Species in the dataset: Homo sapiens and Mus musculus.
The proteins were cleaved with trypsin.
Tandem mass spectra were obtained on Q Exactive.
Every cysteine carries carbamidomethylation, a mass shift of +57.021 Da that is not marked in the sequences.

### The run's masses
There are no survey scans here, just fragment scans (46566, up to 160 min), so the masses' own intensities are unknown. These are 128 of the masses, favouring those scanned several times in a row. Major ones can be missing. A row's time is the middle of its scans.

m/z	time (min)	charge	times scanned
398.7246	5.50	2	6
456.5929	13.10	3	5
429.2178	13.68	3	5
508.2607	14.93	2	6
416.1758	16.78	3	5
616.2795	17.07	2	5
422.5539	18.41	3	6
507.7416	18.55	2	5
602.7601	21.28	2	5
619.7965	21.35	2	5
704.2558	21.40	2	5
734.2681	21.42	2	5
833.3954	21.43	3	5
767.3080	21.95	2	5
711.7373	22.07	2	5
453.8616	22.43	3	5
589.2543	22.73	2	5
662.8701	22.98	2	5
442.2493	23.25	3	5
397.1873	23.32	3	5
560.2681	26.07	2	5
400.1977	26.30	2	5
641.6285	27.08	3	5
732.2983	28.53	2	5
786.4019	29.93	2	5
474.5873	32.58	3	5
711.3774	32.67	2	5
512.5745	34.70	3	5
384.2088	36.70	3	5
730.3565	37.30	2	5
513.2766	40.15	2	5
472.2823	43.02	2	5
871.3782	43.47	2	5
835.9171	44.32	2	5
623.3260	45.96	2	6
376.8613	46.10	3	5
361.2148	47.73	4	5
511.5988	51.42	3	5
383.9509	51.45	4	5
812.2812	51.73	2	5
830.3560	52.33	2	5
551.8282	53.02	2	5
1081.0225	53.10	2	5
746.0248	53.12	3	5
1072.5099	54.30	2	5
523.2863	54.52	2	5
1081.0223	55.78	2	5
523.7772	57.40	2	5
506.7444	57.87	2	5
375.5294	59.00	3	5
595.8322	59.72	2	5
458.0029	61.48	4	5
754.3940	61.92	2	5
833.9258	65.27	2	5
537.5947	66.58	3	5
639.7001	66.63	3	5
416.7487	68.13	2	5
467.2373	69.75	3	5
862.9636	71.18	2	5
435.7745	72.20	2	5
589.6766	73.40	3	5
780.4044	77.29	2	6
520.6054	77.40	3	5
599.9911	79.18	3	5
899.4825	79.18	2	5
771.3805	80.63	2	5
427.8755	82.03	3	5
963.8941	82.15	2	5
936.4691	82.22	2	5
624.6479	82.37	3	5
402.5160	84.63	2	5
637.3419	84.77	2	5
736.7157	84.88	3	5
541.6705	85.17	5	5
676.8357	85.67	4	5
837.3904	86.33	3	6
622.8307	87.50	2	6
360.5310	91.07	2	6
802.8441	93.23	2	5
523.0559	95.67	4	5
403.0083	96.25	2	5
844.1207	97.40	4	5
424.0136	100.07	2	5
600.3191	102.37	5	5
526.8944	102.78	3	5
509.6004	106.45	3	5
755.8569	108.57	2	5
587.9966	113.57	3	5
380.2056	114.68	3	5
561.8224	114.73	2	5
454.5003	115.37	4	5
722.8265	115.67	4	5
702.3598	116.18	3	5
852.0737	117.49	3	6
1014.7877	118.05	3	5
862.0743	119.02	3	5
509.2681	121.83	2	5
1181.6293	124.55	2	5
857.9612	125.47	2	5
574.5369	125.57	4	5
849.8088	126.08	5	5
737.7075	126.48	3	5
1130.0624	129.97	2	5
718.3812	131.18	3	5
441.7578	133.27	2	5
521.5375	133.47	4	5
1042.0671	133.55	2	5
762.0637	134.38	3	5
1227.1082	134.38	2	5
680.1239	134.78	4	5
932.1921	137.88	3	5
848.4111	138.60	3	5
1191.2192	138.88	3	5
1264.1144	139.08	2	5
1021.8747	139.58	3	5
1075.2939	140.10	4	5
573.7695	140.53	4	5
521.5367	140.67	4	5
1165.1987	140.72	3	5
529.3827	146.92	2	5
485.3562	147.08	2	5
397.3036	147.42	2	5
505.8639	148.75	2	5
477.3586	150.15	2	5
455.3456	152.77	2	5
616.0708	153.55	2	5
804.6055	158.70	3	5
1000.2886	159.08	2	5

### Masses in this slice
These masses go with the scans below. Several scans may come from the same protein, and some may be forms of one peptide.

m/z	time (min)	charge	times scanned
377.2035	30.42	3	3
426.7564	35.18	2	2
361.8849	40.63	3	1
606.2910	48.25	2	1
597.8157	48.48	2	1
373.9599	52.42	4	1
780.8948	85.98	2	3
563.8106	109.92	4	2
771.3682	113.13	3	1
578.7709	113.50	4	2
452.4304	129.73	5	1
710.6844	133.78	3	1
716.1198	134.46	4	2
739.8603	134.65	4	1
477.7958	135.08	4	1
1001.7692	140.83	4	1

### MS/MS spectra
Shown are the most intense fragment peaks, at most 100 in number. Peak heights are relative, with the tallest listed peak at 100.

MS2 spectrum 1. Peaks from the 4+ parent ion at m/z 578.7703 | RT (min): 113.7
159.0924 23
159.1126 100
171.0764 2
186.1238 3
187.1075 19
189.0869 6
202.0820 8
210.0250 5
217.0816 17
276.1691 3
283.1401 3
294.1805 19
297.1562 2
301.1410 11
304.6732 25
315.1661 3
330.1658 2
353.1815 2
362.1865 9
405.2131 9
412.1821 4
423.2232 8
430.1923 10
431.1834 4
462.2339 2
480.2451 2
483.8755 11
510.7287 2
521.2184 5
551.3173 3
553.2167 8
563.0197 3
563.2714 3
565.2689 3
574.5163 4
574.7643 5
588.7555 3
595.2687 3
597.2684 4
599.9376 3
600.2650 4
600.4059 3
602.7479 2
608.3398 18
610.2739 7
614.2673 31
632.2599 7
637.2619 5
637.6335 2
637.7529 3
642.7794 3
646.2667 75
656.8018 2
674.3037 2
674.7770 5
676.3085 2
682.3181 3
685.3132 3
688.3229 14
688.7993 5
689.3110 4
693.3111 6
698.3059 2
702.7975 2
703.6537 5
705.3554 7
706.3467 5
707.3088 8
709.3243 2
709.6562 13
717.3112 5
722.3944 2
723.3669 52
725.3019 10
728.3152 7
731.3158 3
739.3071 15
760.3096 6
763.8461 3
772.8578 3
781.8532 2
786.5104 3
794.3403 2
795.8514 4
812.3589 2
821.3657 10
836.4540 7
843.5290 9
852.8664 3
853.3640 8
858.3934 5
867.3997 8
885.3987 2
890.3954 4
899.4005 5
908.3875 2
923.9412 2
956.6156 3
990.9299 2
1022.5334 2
Proposed peptides:
1) SVSELPIM(ox)HQDWLNGKEFK with a calcium ion in place of two protons (+37.947 Da); the site is not settled	0.70
2) SVSELPIMH(ox)QDWLNGKEFK plus a calcium ion in place of two protons (+37.947 Da), site not determined	0.10
The site of the modification is ambiguous.
Protein: Ig gamma-1 chain C region secreted form (Ighg1, P01868, Mus musculus)
Peak assignments (best match):
294.1805 y2
423.2232 y3
551.3173 y4
608.3398 y5
304.6732 y5²⁺
709.3243 y17³⁺
187.1075 b2
588.7555 b10²⁺
646.2667 b11²⁺
739.3071 b12²⁺
795.8514 b13²⁺
852.8664 b14²⁺
276.1691 y2-H2O
405.2131 y3-H2O
705.3554 y6-NH3
353.1815 y6-NH3²⁺
637.2619 b11-H2O²⁺
637.7529 b11-NH3²⁺
159.1126 a2
574.5163 precursor-NH3⁴⁺
186.1238 int GK
297.1562 int GKE-H2O
315.1661 int GKE
462.2339 int GKEF
159.0924 Imm-W
574.7643 precursor-NH3⁴⁺ isotope

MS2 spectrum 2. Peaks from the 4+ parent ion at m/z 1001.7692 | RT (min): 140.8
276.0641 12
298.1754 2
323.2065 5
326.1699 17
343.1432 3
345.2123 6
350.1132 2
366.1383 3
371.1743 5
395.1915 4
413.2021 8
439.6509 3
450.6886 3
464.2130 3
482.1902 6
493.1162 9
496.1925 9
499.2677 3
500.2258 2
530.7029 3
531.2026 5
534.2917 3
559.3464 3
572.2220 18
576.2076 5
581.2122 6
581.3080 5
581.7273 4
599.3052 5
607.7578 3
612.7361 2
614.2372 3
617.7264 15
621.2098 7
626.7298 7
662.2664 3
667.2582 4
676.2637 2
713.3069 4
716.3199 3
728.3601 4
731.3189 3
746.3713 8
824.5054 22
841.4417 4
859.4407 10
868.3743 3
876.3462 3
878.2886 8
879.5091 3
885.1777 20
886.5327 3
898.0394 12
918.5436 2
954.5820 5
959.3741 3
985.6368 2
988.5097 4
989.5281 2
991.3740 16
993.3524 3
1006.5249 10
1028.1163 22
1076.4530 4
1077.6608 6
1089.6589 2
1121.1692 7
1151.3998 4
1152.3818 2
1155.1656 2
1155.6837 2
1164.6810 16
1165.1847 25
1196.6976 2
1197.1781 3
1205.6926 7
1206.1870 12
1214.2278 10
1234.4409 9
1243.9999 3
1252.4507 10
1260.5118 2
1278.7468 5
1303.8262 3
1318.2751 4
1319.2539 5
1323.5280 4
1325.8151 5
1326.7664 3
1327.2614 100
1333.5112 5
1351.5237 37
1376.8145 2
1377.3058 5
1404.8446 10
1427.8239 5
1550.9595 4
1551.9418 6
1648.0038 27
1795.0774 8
Proposed peptides:
1) DCGCKPCICTVPEVSSVFIFPPKPKDVLTITLTPK	0.99
Protein: Ig gamma-1 chain C region secreted form (Ighg1, P01868, Mus musculus)
Peak assignments:
345.2123 y3
559.3464 y5
985.6368 y9
1325.8151 y12
1550.9595 y14
1648.0038 y15
824.5054 y15²⁺
1795.0774 y16
898.0394 y16²⁺
954.5820 y17²⁺
1028.1163 y18²⁺
1077.6608 y19²⁺
1121.1692 y20²⁺
1164.6810 y21²⁺
1214.2278 y22²⁺
1278.7468 y23²⁺
1327.2614 y24²⁺
885.1777 y24³⁺
1376.8145 y25²⁺
276.0641 b2
493.1162 b4
621.2098 b5
878.2886 b7
439.6509 b7²⁺
991.3740 b8
496.1925 b8²⁺
1151.3998 b9
576.2076 b9²⁺
1252.4507 b10
626.7298 b10²⁺
1351.5237 b11
676.2637 b11²⁺
1155.6837 y21-H2O²⁺
1205.6926 y22-NH3²⁺
1318.2751 y24-H2O²⁺
1234.4409 b10-H2O
617.7264 b10-H2O²⁺
1333.5112 b11-H2O
667.2582 b11-H2O²⁺
1323.5280 a11
298.1754 int TVP
323.2065 int PPK
326.1699 int VPE
371.1743 int PCI
413.2021 int PEVS
499.2677 int KPCI
531.2026 int PCIC
599.3052 int PEVSSV
731.3189 int PCICTV
1165.1847 y21²⁺ isotope
1206.1870 y22-NH3²⁺ isotope
1377.3058 y25²⁺ isotope

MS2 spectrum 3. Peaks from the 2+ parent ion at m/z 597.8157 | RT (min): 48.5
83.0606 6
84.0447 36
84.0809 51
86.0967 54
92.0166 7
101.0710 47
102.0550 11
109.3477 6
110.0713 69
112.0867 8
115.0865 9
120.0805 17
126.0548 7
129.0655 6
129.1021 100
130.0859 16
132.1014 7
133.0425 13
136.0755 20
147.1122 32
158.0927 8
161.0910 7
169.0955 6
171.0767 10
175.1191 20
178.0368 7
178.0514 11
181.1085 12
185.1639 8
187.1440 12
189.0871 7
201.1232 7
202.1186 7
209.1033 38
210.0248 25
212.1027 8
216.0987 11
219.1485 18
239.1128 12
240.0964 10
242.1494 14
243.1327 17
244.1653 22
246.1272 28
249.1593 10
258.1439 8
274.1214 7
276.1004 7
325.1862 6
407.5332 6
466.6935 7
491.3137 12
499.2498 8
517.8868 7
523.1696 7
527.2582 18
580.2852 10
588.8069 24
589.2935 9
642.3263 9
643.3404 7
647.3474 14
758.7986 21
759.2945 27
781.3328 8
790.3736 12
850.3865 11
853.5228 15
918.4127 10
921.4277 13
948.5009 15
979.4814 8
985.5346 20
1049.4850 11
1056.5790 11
Proposed peptides: no peptide assigned

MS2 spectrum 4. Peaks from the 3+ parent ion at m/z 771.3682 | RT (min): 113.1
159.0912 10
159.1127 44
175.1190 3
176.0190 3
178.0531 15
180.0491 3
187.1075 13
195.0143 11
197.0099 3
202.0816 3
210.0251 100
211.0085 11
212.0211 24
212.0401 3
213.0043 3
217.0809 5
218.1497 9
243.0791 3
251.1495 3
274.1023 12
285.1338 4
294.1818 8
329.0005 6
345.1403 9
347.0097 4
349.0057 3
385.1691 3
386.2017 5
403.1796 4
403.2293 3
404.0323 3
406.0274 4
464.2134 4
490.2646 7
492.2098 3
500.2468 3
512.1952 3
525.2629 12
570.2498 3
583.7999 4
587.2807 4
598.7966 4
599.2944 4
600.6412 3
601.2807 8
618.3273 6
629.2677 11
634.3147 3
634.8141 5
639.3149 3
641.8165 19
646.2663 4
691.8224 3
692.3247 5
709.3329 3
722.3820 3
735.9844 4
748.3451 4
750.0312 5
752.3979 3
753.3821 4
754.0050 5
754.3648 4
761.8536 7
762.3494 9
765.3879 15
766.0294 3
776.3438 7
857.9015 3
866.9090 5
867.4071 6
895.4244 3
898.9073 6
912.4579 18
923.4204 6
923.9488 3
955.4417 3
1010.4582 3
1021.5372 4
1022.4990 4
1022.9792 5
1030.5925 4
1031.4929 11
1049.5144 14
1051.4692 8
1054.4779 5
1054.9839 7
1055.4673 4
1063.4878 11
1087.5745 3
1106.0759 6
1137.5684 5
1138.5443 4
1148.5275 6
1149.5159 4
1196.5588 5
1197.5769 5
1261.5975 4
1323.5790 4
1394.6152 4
Proposed peptides:
1) SVSELPIM(ox)HQDWLNGKEFK and a potassium ion in place of a proton (+37.956 Da), position not fixed by the fragments	0.35
Protein: Ig gamma-1 chain C region secreted form (Ighg1, P01868, Mus musculus), if the peptide is right
Peak assignments:
294.1818 y2
722.3820 y6
1021.5372 y8
898.9073 y14²⁺
955.4417 y15²⁺
1063.4878 y17²⁺
187.1075 b2
403.1796 b4
1138.5443 b10
646.2663 b11²⁺
866.9090 y14-CH4SO²⁺
1031.4929 y17-CH4SO²⁺
1054.4779 y17-H2O²⁺
1054.9839 y17-NH3²⁺
385.1691 b4-H2O
159.1127 a2
750.0312 precursor-CH4SO³⁺
159.0912 Imm-W
867.4071 y14-CH4SO²⁺ isotope

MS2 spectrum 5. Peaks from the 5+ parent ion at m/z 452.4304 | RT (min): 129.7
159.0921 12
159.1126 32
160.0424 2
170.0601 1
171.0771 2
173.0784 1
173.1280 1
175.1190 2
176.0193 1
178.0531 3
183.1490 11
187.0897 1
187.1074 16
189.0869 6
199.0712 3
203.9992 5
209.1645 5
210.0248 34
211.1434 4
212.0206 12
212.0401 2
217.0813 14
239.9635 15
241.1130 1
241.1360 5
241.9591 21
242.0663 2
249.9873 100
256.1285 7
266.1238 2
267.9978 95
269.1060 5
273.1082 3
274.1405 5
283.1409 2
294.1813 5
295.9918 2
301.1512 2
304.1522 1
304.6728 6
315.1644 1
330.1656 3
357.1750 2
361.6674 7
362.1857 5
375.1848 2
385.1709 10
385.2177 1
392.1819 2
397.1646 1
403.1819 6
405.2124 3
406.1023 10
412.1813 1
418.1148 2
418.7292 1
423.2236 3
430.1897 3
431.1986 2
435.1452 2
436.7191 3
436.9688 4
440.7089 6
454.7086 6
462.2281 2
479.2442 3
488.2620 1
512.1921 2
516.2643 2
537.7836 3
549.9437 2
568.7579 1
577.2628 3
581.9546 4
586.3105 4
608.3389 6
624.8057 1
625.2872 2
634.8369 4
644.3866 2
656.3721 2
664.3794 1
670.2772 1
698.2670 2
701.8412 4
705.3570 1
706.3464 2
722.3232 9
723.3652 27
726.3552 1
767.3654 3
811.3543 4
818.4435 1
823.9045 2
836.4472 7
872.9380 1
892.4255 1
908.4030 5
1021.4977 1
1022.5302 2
Proposed peptides:
1) SVSELPIMHQDWLNGKEFK	0.90
Protein: Ig gamma-1 chain C region secreted form (Ighg1, P01868, Mus musculus)
Peak assignments:
294.1813 y2
423.2236 y3
608.3389 y5
304.6728 y5²⁺
187.1074 b2
274.1405 b3
403.1819 b4
516.2643 b5
405.2124 y3-H2O
705.3570 y6-NH3
818.4435 y7-NH3
256.1285 b3-H2O
385.1709 b4-H2O
159.1126 a2
375.1848 a4
159.0921 Imm-W

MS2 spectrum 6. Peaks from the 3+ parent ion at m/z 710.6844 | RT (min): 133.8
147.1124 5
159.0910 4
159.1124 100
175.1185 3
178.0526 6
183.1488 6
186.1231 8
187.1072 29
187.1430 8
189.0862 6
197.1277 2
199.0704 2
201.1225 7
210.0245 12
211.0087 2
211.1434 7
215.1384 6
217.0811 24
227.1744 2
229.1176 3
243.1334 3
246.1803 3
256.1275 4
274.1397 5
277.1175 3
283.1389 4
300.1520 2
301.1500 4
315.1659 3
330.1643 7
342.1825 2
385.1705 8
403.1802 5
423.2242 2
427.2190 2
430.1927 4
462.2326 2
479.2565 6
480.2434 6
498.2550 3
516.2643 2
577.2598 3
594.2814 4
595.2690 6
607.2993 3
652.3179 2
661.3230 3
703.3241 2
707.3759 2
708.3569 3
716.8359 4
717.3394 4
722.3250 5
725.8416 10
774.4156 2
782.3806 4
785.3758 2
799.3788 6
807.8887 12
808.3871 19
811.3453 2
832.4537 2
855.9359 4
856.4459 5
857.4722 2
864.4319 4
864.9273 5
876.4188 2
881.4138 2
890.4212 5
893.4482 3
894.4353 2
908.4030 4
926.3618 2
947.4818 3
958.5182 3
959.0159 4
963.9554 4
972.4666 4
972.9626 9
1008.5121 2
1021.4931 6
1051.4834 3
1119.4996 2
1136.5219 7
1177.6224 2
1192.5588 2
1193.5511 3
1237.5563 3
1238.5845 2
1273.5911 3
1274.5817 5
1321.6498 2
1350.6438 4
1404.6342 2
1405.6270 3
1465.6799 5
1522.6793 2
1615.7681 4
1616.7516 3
Against scan 5, this peptide measures about 128.08 Da lighter. Shared peaks include scan 5's b2, b3, b4 and b5. Shifted by that mass: that scan's y5 to 480.2434 (y4 here).
Proposed peptides:
1) SVSELPIMHQDWLNGKEF	0.99
Protein: Ig gamma-1 chain C region secreted form (Ighg1, P01868, Mus musculus)
Peak assignments:
423.2242 y3
480.2434 y4
594.2814 y5
707.3759 y6
893.4482 y7
1136.5219 y9
1273.5911 y10
1404.6342 y11
807.8887 y13²⁺
864.4319 y14²⁺
972.4666 y16²⁺
187.1072 b2
274.1397 b3
403.1802 b4
516.2643 b5
277.1175 y2-H2O
462.2326 y4-H2O
577.2598 y5-NH3
876.4188 y7-NH3
1119.4996 y9-NH3
799.3788 y13-NH3²⁺
963.9554 y16-NH3²⁺
256.1275 b3-H2O
385.1705 b4-H2O
498.2550 b5-H2O
703.3241 b12-H2O²⁺
159.1124 a2
183.1488 int LP-CO
186.1231 int GK
189.0862 int SE-CO
199.0704 int SE-H2O
211.1434 int LP
215.1384 int EL-CO
217.0811 int SE
243.1334 int EL
315.1659 int GKE
330.1643 int SEL
342.1825 int PIM
427.2190 int SELP
607.2993 int PIMHQ
722.3250 int PIMHQD
159.0910 Imm-W
808.3871 y13²⁺ isotope
864.9273 y14²⁺ isotope
972.9626 y16²⁺ isotope

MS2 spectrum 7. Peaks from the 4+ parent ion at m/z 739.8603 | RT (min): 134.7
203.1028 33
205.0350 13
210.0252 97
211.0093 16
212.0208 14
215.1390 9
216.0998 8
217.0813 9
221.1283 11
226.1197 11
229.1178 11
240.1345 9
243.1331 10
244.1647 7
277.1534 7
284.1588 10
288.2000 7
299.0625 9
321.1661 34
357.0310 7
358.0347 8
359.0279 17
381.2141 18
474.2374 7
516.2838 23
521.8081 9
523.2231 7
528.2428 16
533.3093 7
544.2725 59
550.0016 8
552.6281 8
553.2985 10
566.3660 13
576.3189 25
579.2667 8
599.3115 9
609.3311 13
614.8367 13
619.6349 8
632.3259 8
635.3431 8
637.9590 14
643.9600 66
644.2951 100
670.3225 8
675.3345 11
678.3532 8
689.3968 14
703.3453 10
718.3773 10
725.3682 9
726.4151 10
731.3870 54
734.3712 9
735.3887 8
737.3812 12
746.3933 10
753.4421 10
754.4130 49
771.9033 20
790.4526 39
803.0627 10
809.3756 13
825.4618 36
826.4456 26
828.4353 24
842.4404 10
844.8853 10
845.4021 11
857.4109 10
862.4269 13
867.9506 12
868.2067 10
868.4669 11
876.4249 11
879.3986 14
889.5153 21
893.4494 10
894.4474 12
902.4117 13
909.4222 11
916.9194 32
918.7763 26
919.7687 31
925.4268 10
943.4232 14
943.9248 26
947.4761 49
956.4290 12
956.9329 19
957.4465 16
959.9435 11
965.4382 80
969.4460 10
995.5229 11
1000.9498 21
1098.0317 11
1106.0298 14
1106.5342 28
Proposed peptides:
1) TTPPSVYPLAPGSAAQTNS(ph)M(ox)VTLGCLVK	0.55
2) TTPPSVYPLAPGSAAQT(ph)NSM(ox)VTLGCLVK	0.20
The site of the modification is ambiguous.
Protein: Ig gamma-1 chain C region secreted form (Ighg1, P01868, Mus musculus), if the peptide is right
Peak assignments (best match):
576.3189 y5
689.3968 y6
790.4526 y7
889.5153 y8
809.3756 y14²⁺
844.8853 y15²⁺
916.9194 y17²⁺
965.4382 y18²⁺
1000.9498 y19²⁺
1106.0298 y21²⁺
203.1028 b2
553.2985 y10-H3PO4²⁺
879.3986 y16-H2O²⁺
956.4290 y18-H2O²⁺
956.9329 y18-NH3²⁺
1106.5342 y21²⁺ isotope

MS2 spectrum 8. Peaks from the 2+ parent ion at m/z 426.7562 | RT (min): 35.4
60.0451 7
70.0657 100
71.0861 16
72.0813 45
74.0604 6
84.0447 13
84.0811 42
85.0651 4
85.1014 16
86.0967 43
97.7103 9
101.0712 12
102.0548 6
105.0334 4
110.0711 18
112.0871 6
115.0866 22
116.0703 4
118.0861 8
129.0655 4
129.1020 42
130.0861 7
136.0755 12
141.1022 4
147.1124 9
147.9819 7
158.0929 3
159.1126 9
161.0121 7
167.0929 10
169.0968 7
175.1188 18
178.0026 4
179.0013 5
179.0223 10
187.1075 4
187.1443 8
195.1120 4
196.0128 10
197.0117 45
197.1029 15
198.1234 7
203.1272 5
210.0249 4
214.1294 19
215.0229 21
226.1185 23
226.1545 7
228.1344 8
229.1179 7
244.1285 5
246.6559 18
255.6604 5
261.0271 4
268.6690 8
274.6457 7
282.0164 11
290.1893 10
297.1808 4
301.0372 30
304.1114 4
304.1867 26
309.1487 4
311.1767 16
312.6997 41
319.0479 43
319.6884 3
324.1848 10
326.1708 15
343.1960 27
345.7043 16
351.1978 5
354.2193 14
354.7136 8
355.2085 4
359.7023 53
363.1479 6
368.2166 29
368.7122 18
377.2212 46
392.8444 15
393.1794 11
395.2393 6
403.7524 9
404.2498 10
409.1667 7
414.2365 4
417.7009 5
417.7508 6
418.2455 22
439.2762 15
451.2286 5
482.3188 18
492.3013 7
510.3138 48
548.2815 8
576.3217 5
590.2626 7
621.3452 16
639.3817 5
Proposed peptides:
1) GRPKAPQV	0.98
Protein: Ig gamma-1 chain C region secreted form (Ighg1, P01868, Mus musculus)
Peak assignments:
118.0861 y1
343.1960 y3
414.2365 y4
639.3817 y6
214.1294 b2
439.2762 b4
510.3138 b5
255.6604 b5²⁺
304.1867 b6²⁺
368.2166 b7²⁺
228.1344 y2-H2O
229.1179 y2-NH3
326.1708 y3-NH3
197.1029 b2-NH3
492.3013 b5-H2O
246.6559 b5-H2O²⁺
359.7023 b7-NH3²⁺
482.3188 a5
417.7508 precursor-H2O²⁺
418.2455 precursor-NH3²⁺
70.0657 Imm-P
72.0813 Imm-V
84.0447 Imm-Q-NH3
84.0811 Imm-K-NH3
101.0712 Imm-Q
112.0871 Imm-R-NH3

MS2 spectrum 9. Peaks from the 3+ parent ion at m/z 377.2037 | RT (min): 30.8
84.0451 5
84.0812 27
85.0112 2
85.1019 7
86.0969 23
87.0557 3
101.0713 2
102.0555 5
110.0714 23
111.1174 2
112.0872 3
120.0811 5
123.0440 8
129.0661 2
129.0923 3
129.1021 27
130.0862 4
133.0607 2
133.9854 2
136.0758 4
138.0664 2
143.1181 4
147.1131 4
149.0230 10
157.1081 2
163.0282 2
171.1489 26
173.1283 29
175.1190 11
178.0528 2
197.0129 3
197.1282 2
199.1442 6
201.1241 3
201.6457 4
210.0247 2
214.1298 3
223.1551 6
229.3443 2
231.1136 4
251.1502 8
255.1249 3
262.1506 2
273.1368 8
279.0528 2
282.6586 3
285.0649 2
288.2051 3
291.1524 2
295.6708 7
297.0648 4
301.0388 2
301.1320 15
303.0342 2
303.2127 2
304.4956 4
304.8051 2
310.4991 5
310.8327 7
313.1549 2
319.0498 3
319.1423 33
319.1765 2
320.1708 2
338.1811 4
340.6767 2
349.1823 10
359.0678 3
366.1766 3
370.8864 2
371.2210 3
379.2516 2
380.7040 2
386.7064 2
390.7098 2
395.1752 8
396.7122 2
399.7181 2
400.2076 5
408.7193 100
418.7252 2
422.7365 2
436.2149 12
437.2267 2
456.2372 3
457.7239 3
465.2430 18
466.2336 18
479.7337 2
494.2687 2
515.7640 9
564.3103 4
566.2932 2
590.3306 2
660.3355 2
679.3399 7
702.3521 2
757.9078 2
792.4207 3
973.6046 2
Proposed peptides:
1) SLHLDKSSSR	0.99
Protein: RNA-binding protein 15 (RBM15, Q96T37, Homo sapiens)
Peak assignments:
175.1190 y1
262.1506 y2
349.1823 y3
436.2149 y4
564.3103 y5
282.6586 y5²⁺
679.3399 y6
792.4207 y7
396.7122 y7²⁺
465.2430 y8²⁺
310.4991 y8³⁺
201.1241 b2
338.1811 b3
566.2932 b5
157.1081 y1-H2O
456.2372 y8-H2O²⁺
320.1708 b3-H2O
173.1283 a2
366.1766 int HLD
494.2687 int HLDK
84.0812 Imm-K-NH3
86.0969 Imm-L/I
110.0714 Imm-H
112.0872 Imm-R-NH3

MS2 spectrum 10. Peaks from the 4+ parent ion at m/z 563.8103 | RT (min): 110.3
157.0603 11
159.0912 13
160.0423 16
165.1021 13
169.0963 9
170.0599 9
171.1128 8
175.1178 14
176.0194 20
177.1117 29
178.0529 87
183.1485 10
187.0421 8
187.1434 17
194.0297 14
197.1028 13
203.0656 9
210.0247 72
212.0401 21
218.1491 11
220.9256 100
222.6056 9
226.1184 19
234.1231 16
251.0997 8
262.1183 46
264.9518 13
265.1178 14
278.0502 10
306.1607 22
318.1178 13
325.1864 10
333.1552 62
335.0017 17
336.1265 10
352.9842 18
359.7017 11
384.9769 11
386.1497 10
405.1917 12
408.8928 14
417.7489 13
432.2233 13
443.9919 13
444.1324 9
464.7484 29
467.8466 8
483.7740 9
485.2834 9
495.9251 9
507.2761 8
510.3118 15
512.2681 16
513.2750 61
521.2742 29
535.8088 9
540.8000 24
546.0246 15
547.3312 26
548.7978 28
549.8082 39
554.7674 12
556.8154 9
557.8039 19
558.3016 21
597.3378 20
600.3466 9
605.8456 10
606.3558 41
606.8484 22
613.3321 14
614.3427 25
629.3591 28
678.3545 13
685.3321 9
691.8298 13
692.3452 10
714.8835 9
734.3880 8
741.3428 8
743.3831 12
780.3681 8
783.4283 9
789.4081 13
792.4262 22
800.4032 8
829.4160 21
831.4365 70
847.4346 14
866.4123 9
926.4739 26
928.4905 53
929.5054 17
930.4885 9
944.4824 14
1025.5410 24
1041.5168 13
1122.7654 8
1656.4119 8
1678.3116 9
Proposed peptides:
1) GRPKAP(ox)QVYTIPPPKEQMAK	0.25
Protein: Ig gamma-1 chain C region secreted form (Ighg1, P01868, Mus musculus), if the peptide is right
Peak assignments:
218.1491 y2
734.3880 y6
831.4365 y7
928.4905 y8
464.7484 y8²⁺
1025.5410 y9
513.2750 y9²⁺
510.3118 b5
507.2761 b9²⁺
557.8039 b10²⁺
614.3427 b11²⁺
197.1028 b2-NH3
548.7978 b10-H2O²⁺
558.3016 b10²⁺ isotope

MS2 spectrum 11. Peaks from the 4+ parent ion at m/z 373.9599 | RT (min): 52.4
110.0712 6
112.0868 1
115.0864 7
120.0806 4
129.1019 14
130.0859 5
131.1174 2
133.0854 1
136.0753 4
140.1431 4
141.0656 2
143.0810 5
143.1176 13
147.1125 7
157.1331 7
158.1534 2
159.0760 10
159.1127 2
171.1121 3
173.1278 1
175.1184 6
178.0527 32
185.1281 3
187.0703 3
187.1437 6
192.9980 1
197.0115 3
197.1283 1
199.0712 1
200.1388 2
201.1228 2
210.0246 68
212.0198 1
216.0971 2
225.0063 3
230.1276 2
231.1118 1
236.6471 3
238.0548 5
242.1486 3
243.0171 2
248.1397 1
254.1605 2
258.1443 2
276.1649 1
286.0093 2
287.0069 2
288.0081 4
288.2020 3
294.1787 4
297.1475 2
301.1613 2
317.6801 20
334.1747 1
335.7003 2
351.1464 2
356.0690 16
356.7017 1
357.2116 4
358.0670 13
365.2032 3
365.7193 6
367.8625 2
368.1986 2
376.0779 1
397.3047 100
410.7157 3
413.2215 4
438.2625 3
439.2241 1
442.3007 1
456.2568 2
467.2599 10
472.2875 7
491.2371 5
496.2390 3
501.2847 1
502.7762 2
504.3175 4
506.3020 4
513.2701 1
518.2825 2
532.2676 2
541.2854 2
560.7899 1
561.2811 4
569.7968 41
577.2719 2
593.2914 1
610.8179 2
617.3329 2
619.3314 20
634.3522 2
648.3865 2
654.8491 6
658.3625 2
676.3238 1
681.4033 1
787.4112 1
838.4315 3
Proposed peptides:
1) IAAVGSRPIHCGVR	0.99
Protein: Keratin, type II cuticular Hb4 (KRT84, Q9NSB2, Homo sapiens) (or a close relative), a common contaminant
Peak assignments:
175.1184 y1
491.2371 y4
838.4315 y7
541.2854 y9²⁺
569.7968 y10²⁺
619.3314 y11²⁺
413.2215 y11³⁺
654.8491 y12²⁺
185.1281 b2
560.7899 y10-H2O²⁺
561.2811 y10-NH3²⁺
610.8179 y11-NH3²⁺
157.1331 a2
110.0712 Imm-H
112.0868 Imm-R-NH3

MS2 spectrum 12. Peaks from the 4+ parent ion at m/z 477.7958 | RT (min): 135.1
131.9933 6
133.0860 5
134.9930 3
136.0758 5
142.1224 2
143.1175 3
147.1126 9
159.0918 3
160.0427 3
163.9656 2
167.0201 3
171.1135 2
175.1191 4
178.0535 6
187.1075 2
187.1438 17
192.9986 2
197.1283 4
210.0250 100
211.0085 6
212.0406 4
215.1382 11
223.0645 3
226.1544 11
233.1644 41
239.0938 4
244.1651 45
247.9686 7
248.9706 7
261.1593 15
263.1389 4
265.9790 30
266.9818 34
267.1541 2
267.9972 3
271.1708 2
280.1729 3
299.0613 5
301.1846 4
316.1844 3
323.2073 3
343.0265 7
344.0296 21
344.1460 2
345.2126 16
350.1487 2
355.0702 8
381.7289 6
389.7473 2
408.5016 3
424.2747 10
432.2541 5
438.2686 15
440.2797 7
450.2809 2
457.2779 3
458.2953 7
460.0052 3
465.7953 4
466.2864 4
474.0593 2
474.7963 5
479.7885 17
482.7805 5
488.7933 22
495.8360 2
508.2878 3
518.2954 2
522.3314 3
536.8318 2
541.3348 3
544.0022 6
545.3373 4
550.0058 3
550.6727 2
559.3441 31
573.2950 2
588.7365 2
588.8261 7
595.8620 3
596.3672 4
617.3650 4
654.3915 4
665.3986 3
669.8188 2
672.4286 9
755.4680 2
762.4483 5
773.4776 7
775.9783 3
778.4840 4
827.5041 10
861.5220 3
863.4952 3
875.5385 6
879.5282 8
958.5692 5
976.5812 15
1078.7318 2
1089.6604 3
Proposed peptides:
1) IFPPKPKDVLTITLTPK	0.99
Protein: Ig gamma-1 chain C region secreted form (Ighg1, P01868, Mus musculus)
Peak assignments:
147.1126 y1
244.1651 y2
345.2126 y3
458.2953 y4
559.3441 y5
280.1729 y5²⁺
672.4286 y6
773.4776 y7
775.9783 y14²⁺
550.0058 y15³⁺
261.1593 b2
226.1544 y2-H2O
541.3348 y5-H2O
271.1708 y5-H2O²⁺
755.4680 y7-H2O
233.1644 a2
316.1844 int TIT
323.2073 int PPK
665.3986 int PKPKDV

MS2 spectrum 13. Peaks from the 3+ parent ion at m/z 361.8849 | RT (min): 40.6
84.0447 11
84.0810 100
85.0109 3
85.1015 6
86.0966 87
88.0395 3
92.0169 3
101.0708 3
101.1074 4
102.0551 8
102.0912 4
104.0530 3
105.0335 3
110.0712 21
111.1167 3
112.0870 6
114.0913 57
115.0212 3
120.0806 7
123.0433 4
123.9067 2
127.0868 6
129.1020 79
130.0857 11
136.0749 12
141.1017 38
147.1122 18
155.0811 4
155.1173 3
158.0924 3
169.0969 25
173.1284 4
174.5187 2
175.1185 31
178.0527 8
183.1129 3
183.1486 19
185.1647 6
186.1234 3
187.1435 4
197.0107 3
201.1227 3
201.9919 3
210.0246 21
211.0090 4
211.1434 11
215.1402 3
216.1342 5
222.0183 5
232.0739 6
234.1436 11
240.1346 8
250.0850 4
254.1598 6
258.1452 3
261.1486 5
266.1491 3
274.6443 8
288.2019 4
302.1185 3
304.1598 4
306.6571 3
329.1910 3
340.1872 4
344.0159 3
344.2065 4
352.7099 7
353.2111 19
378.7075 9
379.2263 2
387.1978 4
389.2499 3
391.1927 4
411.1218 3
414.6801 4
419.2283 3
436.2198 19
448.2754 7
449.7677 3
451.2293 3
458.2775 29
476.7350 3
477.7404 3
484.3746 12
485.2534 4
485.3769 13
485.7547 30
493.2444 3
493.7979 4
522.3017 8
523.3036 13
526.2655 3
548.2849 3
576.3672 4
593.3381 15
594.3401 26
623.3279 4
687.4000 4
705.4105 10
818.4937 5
Proposed peptides:
1) PAPIEKTISK	0.99
Protein: Ig gamma-1 chain C region secreted form (Ighg1, P01868, Mus musculus) (or a close relative)
Peak assignments:
147.1122 y1
234.1436 y2
448.2754 y4
576.3672 y5
705.4105 y6
353.2111 y6²⁺
818.4937 y7
458.2775 y8²⁺
493.7979 y9²⁺
169.0969 b2
266.1491 b3
129.1020 y1-H2O
130.0857 y1-NH3
216.1342 y2-H2O
687.4000 y6-H2O
344.2065 y6-H2O²⁺
449.7677 y8-NH3²⁺
141.1017 a2
340.1872 int PIE
84.0447 Imm-E-H2O
84.0810 Imm-K-NH3
86.0966 Imm-L/I
101.1074 Imm-K
102.0551 Imm-E

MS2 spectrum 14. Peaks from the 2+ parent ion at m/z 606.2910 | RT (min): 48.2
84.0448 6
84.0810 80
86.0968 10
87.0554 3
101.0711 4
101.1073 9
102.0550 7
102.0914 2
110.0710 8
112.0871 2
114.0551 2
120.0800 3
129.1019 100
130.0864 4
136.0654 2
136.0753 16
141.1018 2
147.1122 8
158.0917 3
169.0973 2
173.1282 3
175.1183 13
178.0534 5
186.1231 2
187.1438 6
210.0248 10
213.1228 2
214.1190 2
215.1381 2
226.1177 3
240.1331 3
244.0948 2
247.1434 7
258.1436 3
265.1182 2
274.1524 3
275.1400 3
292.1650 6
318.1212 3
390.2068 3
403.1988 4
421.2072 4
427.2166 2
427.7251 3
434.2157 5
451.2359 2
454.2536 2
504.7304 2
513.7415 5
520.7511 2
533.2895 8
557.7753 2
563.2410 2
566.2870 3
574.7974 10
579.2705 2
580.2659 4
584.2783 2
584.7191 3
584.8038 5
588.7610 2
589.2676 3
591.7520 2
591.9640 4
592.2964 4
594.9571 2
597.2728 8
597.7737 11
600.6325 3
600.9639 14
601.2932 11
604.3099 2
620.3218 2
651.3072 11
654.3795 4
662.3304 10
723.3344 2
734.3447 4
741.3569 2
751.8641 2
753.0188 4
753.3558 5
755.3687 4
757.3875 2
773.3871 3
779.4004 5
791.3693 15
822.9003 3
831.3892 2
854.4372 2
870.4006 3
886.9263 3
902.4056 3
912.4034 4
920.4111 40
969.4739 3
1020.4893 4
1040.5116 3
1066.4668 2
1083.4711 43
Proposed peptides:
1) KYEEEVVCR	0.99
Protein: Keratin, type II cuticular Hb4 (KRT84, Q9NSB2, Homo sapiens) (or a close relative), a common contaminant
Peak assignments:
175.1183 y1
434.2157 y3
533.2895 y4
662.3304 y5
791.3693 y6
920.4111 y7
1083.4711 y8
292.1650 b2
421.2072 b3
158.0917 y1-NH3
318.1212 y2-NH3
902.4056 y7-H2O
274.1524 b2-H2O
275.1400 b2-NH3
403.1988 b3-H2O
101.1073 a1
597.7737 precursor-NH3²⁺
84.0448 Imm-E-H2O
84.0810 Imm-K-NH3
102.0550 Imm-E
112.0871 Imm-R-NH3
136.0753 Imm-Y

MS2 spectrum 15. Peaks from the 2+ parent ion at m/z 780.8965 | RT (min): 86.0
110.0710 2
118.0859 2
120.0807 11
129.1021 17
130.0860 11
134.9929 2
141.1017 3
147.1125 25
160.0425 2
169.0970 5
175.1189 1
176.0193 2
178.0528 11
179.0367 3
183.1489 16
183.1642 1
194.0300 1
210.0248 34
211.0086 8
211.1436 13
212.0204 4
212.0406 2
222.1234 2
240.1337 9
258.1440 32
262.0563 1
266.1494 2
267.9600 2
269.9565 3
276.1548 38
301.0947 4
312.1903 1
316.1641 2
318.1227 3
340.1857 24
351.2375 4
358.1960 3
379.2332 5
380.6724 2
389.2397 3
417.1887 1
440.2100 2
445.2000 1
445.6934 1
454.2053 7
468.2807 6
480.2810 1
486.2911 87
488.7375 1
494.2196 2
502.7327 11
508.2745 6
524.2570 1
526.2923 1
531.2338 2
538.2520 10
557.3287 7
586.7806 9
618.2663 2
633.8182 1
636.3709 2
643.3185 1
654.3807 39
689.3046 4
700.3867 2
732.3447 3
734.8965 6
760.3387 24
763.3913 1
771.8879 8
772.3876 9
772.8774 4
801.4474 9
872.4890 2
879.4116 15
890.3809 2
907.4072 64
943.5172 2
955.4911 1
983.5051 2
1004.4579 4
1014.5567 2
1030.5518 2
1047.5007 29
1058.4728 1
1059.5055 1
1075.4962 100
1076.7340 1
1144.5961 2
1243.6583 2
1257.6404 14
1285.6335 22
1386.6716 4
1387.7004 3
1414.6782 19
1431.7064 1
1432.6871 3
Proposed peptides:
1) CRVN(deam)SAAFPAPIEK	0.75
Protein: Ig gamma-1 chain C region secreted form (Ighg1, P01868, Mus musculus), if the peptide is right
Peak assignments:
147.1125 y1
276.1548 y2
389.2397 y3
486.2911 y4
557.3287 y5
654.3807 y6
801.4474 y7
872.4890 y8
943.5172 y9
1030.5518 y10
531.2338 b4
618.2663 b5
689.3046 b6
760.3387 b7
380.6724 b7²⁺
907.4072 b8
454.2053 b8²⁺
1004.4579 b9
502.7327 b9²⁺
1075.4962 b10
538.2520 b10²⁺
586.7806 b11²⁺
1285.6335 b12
643.3185 b12²⁺
1414.6782 b13
129.1021 y1-H2O
130.0860 y1-NH3
258.1440 y2-H2O
468.2807 y4-H2O
636.3709 y6-H2O
890.3809 b8-NH3
445.2000 b8-H2O²⁺
445.6934 b8-NH3²⁺
494.2196 b9-NH3²⁺
1058.4728 b10-NH3
732.3447 a7
879.4116 a8
1047.5007 a10
1257.6404 a12
1386.6716 a13
771.8879 precursor-H2O²⁺
772.3876 precursor-NH3²⁺
141.1017 int PA-CO
169.0970 int PA
183.1489 int PI-CO
211.1436 int PI
266.1494 int PAP
316.1641 int AFP
340.1857 int PIE
379.2332 int PAPI
508.2745 int PAPIE
120.0807 Imm-F

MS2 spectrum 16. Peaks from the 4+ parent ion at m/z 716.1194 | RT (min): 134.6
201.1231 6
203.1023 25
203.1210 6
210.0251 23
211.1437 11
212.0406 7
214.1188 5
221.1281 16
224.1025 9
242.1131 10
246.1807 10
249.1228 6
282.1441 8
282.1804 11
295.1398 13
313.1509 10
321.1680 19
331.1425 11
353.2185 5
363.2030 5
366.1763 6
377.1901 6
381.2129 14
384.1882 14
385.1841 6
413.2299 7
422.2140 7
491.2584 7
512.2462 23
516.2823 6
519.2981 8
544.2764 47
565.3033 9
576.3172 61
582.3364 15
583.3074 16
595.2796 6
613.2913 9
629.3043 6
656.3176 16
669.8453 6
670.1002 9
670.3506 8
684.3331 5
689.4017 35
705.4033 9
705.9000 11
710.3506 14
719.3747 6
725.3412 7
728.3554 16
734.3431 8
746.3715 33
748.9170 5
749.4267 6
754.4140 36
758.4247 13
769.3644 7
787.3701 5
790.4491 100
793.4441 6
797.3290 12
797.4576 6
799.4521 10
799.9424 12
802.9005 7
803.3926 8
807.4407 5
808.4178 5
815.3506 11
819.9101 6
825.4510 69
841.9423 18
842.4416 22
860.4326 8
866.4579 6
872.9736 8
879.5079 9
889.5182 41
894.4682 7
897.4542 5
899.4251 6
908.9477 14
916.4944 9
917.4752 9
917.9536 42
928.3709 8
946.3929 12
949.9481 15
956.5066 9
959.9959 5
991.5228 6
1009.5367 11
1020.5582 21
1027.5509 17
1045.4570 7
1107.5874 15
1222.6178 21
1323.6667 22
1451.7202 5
Proposed peptides:
1) TTPPSVYPLAPGSAAQTN(deam)SMVTLGCLVK	0.98
Protein: Ig gamma-1 chain C region secreted form (Ighg1, P01868, Mus musculus)
Peak assignments:
246.1807 y2
519.2981 y4
576.3172 y5
689.4017 y6
790.4491 y7
889.5182 y8
1020.5582 y9
1107.5874 y10
1222.6178 y11
1323.6667 y12
1451.7202 y13
917.9536 y18²⁺
203.1023 b2
583.3074 b6
746.3715 b7
956.5066 b9
1027.5509 b10
860.4326 y17-H2O²⁺
908.9477 y18-H2O²⁺
282.1441 b3-H2O
565.3033 b6-H2O
728.3554 b7-H2O
1009.5367 b10-H2O
224.1025 int PGS-H2O
242.1131 int PGS
282.1804 int PLA
313.1509 int APGS
331.1425 int LGC
381.2129 int PPSV
384.1882 int PGSAA
512.2462 int PGSAAQ
544.2764 int PPSVY

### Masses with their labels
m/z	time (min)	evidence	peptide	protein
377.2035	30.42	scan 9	SLHLDKSSSR	RBM15
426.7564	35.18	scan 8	GRPKAPQV	Ighg1
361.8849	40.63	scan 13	PAPIEKTISK	Ighg1 (or a close relative)
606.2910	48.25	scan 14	KYEEEVVCR	KRT84 of Homo sapiens (or a close relative), a contaminant
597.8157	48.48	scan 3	unlabelled	-
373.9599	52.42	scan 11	IAAVGSRPIHCGVR	KRT84 of Homo sapiens (or a close relative), a contaminant
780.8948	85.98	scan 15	CRVN(deam)SAAFPAPIEK (uncertain)	Ighg1, if the peptide is right
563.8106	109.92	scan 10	GRPKAP(ox)QVYTIPPPKEQMAK (only a guess)	Ighg1, if the peptide is right
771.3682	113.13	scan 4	SVSELPIM(ox)HQDWLNGKEFK plus a potassium ion in place of a proton (+37.956 Da), site not determined (only a guess)	Ighg1, if the peptide is right
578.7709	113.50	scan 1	SVSELPIM(ox)HQDWLNGKEFK, carrying a calcium ion in place of two protons (+37.947 Da) at an undetermined site (site uncertain)	Ighg1
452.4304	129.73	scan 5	SVSELPIMHQDWLNGKEFK	Ighg1
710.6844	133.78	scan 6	SVSELPIMHQDWLNGKEF	Ighg1
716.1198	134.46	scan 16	TTPPSVYPLAPGSAAQTN(deam)SMVTLGCLVK	Ighg1
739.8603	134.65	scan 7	TTPPSVYPLAPGSAAQTNS(ph)M(ox)VTLGCLVK (uncertain)	Ighg1, if the peptide is right
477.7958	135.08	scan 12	IFPPKPKDVLTITLTPK	Ighg1
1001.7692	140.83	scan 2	DCGCKPCICTVPEVSSVFIFPPKPKDVLTITLTPK	Ighg1

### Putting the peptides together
- Scans 1, 2, 5, 6, 8, 12, 13 and 16: 7 peptides of Ig gamma-1 chain C region secreted form (Ighg1, P01868, Mus musculus). These scans cover residues 3-30, 101-135, 179-197, 206-215 and 218-225 of its 324 residues. 1 of the peptides could also come from a close relative. Scans 4, 7, 10 and 15 may belong here too.
- Scans 11 and 14: 2 peptides of Keratin, type II cuticular Hb4 (KRT84, Q9NSB2, Homo sapiens), a common contaminant. These scans cover residues 65-78 and 252-260 of its 600 residues.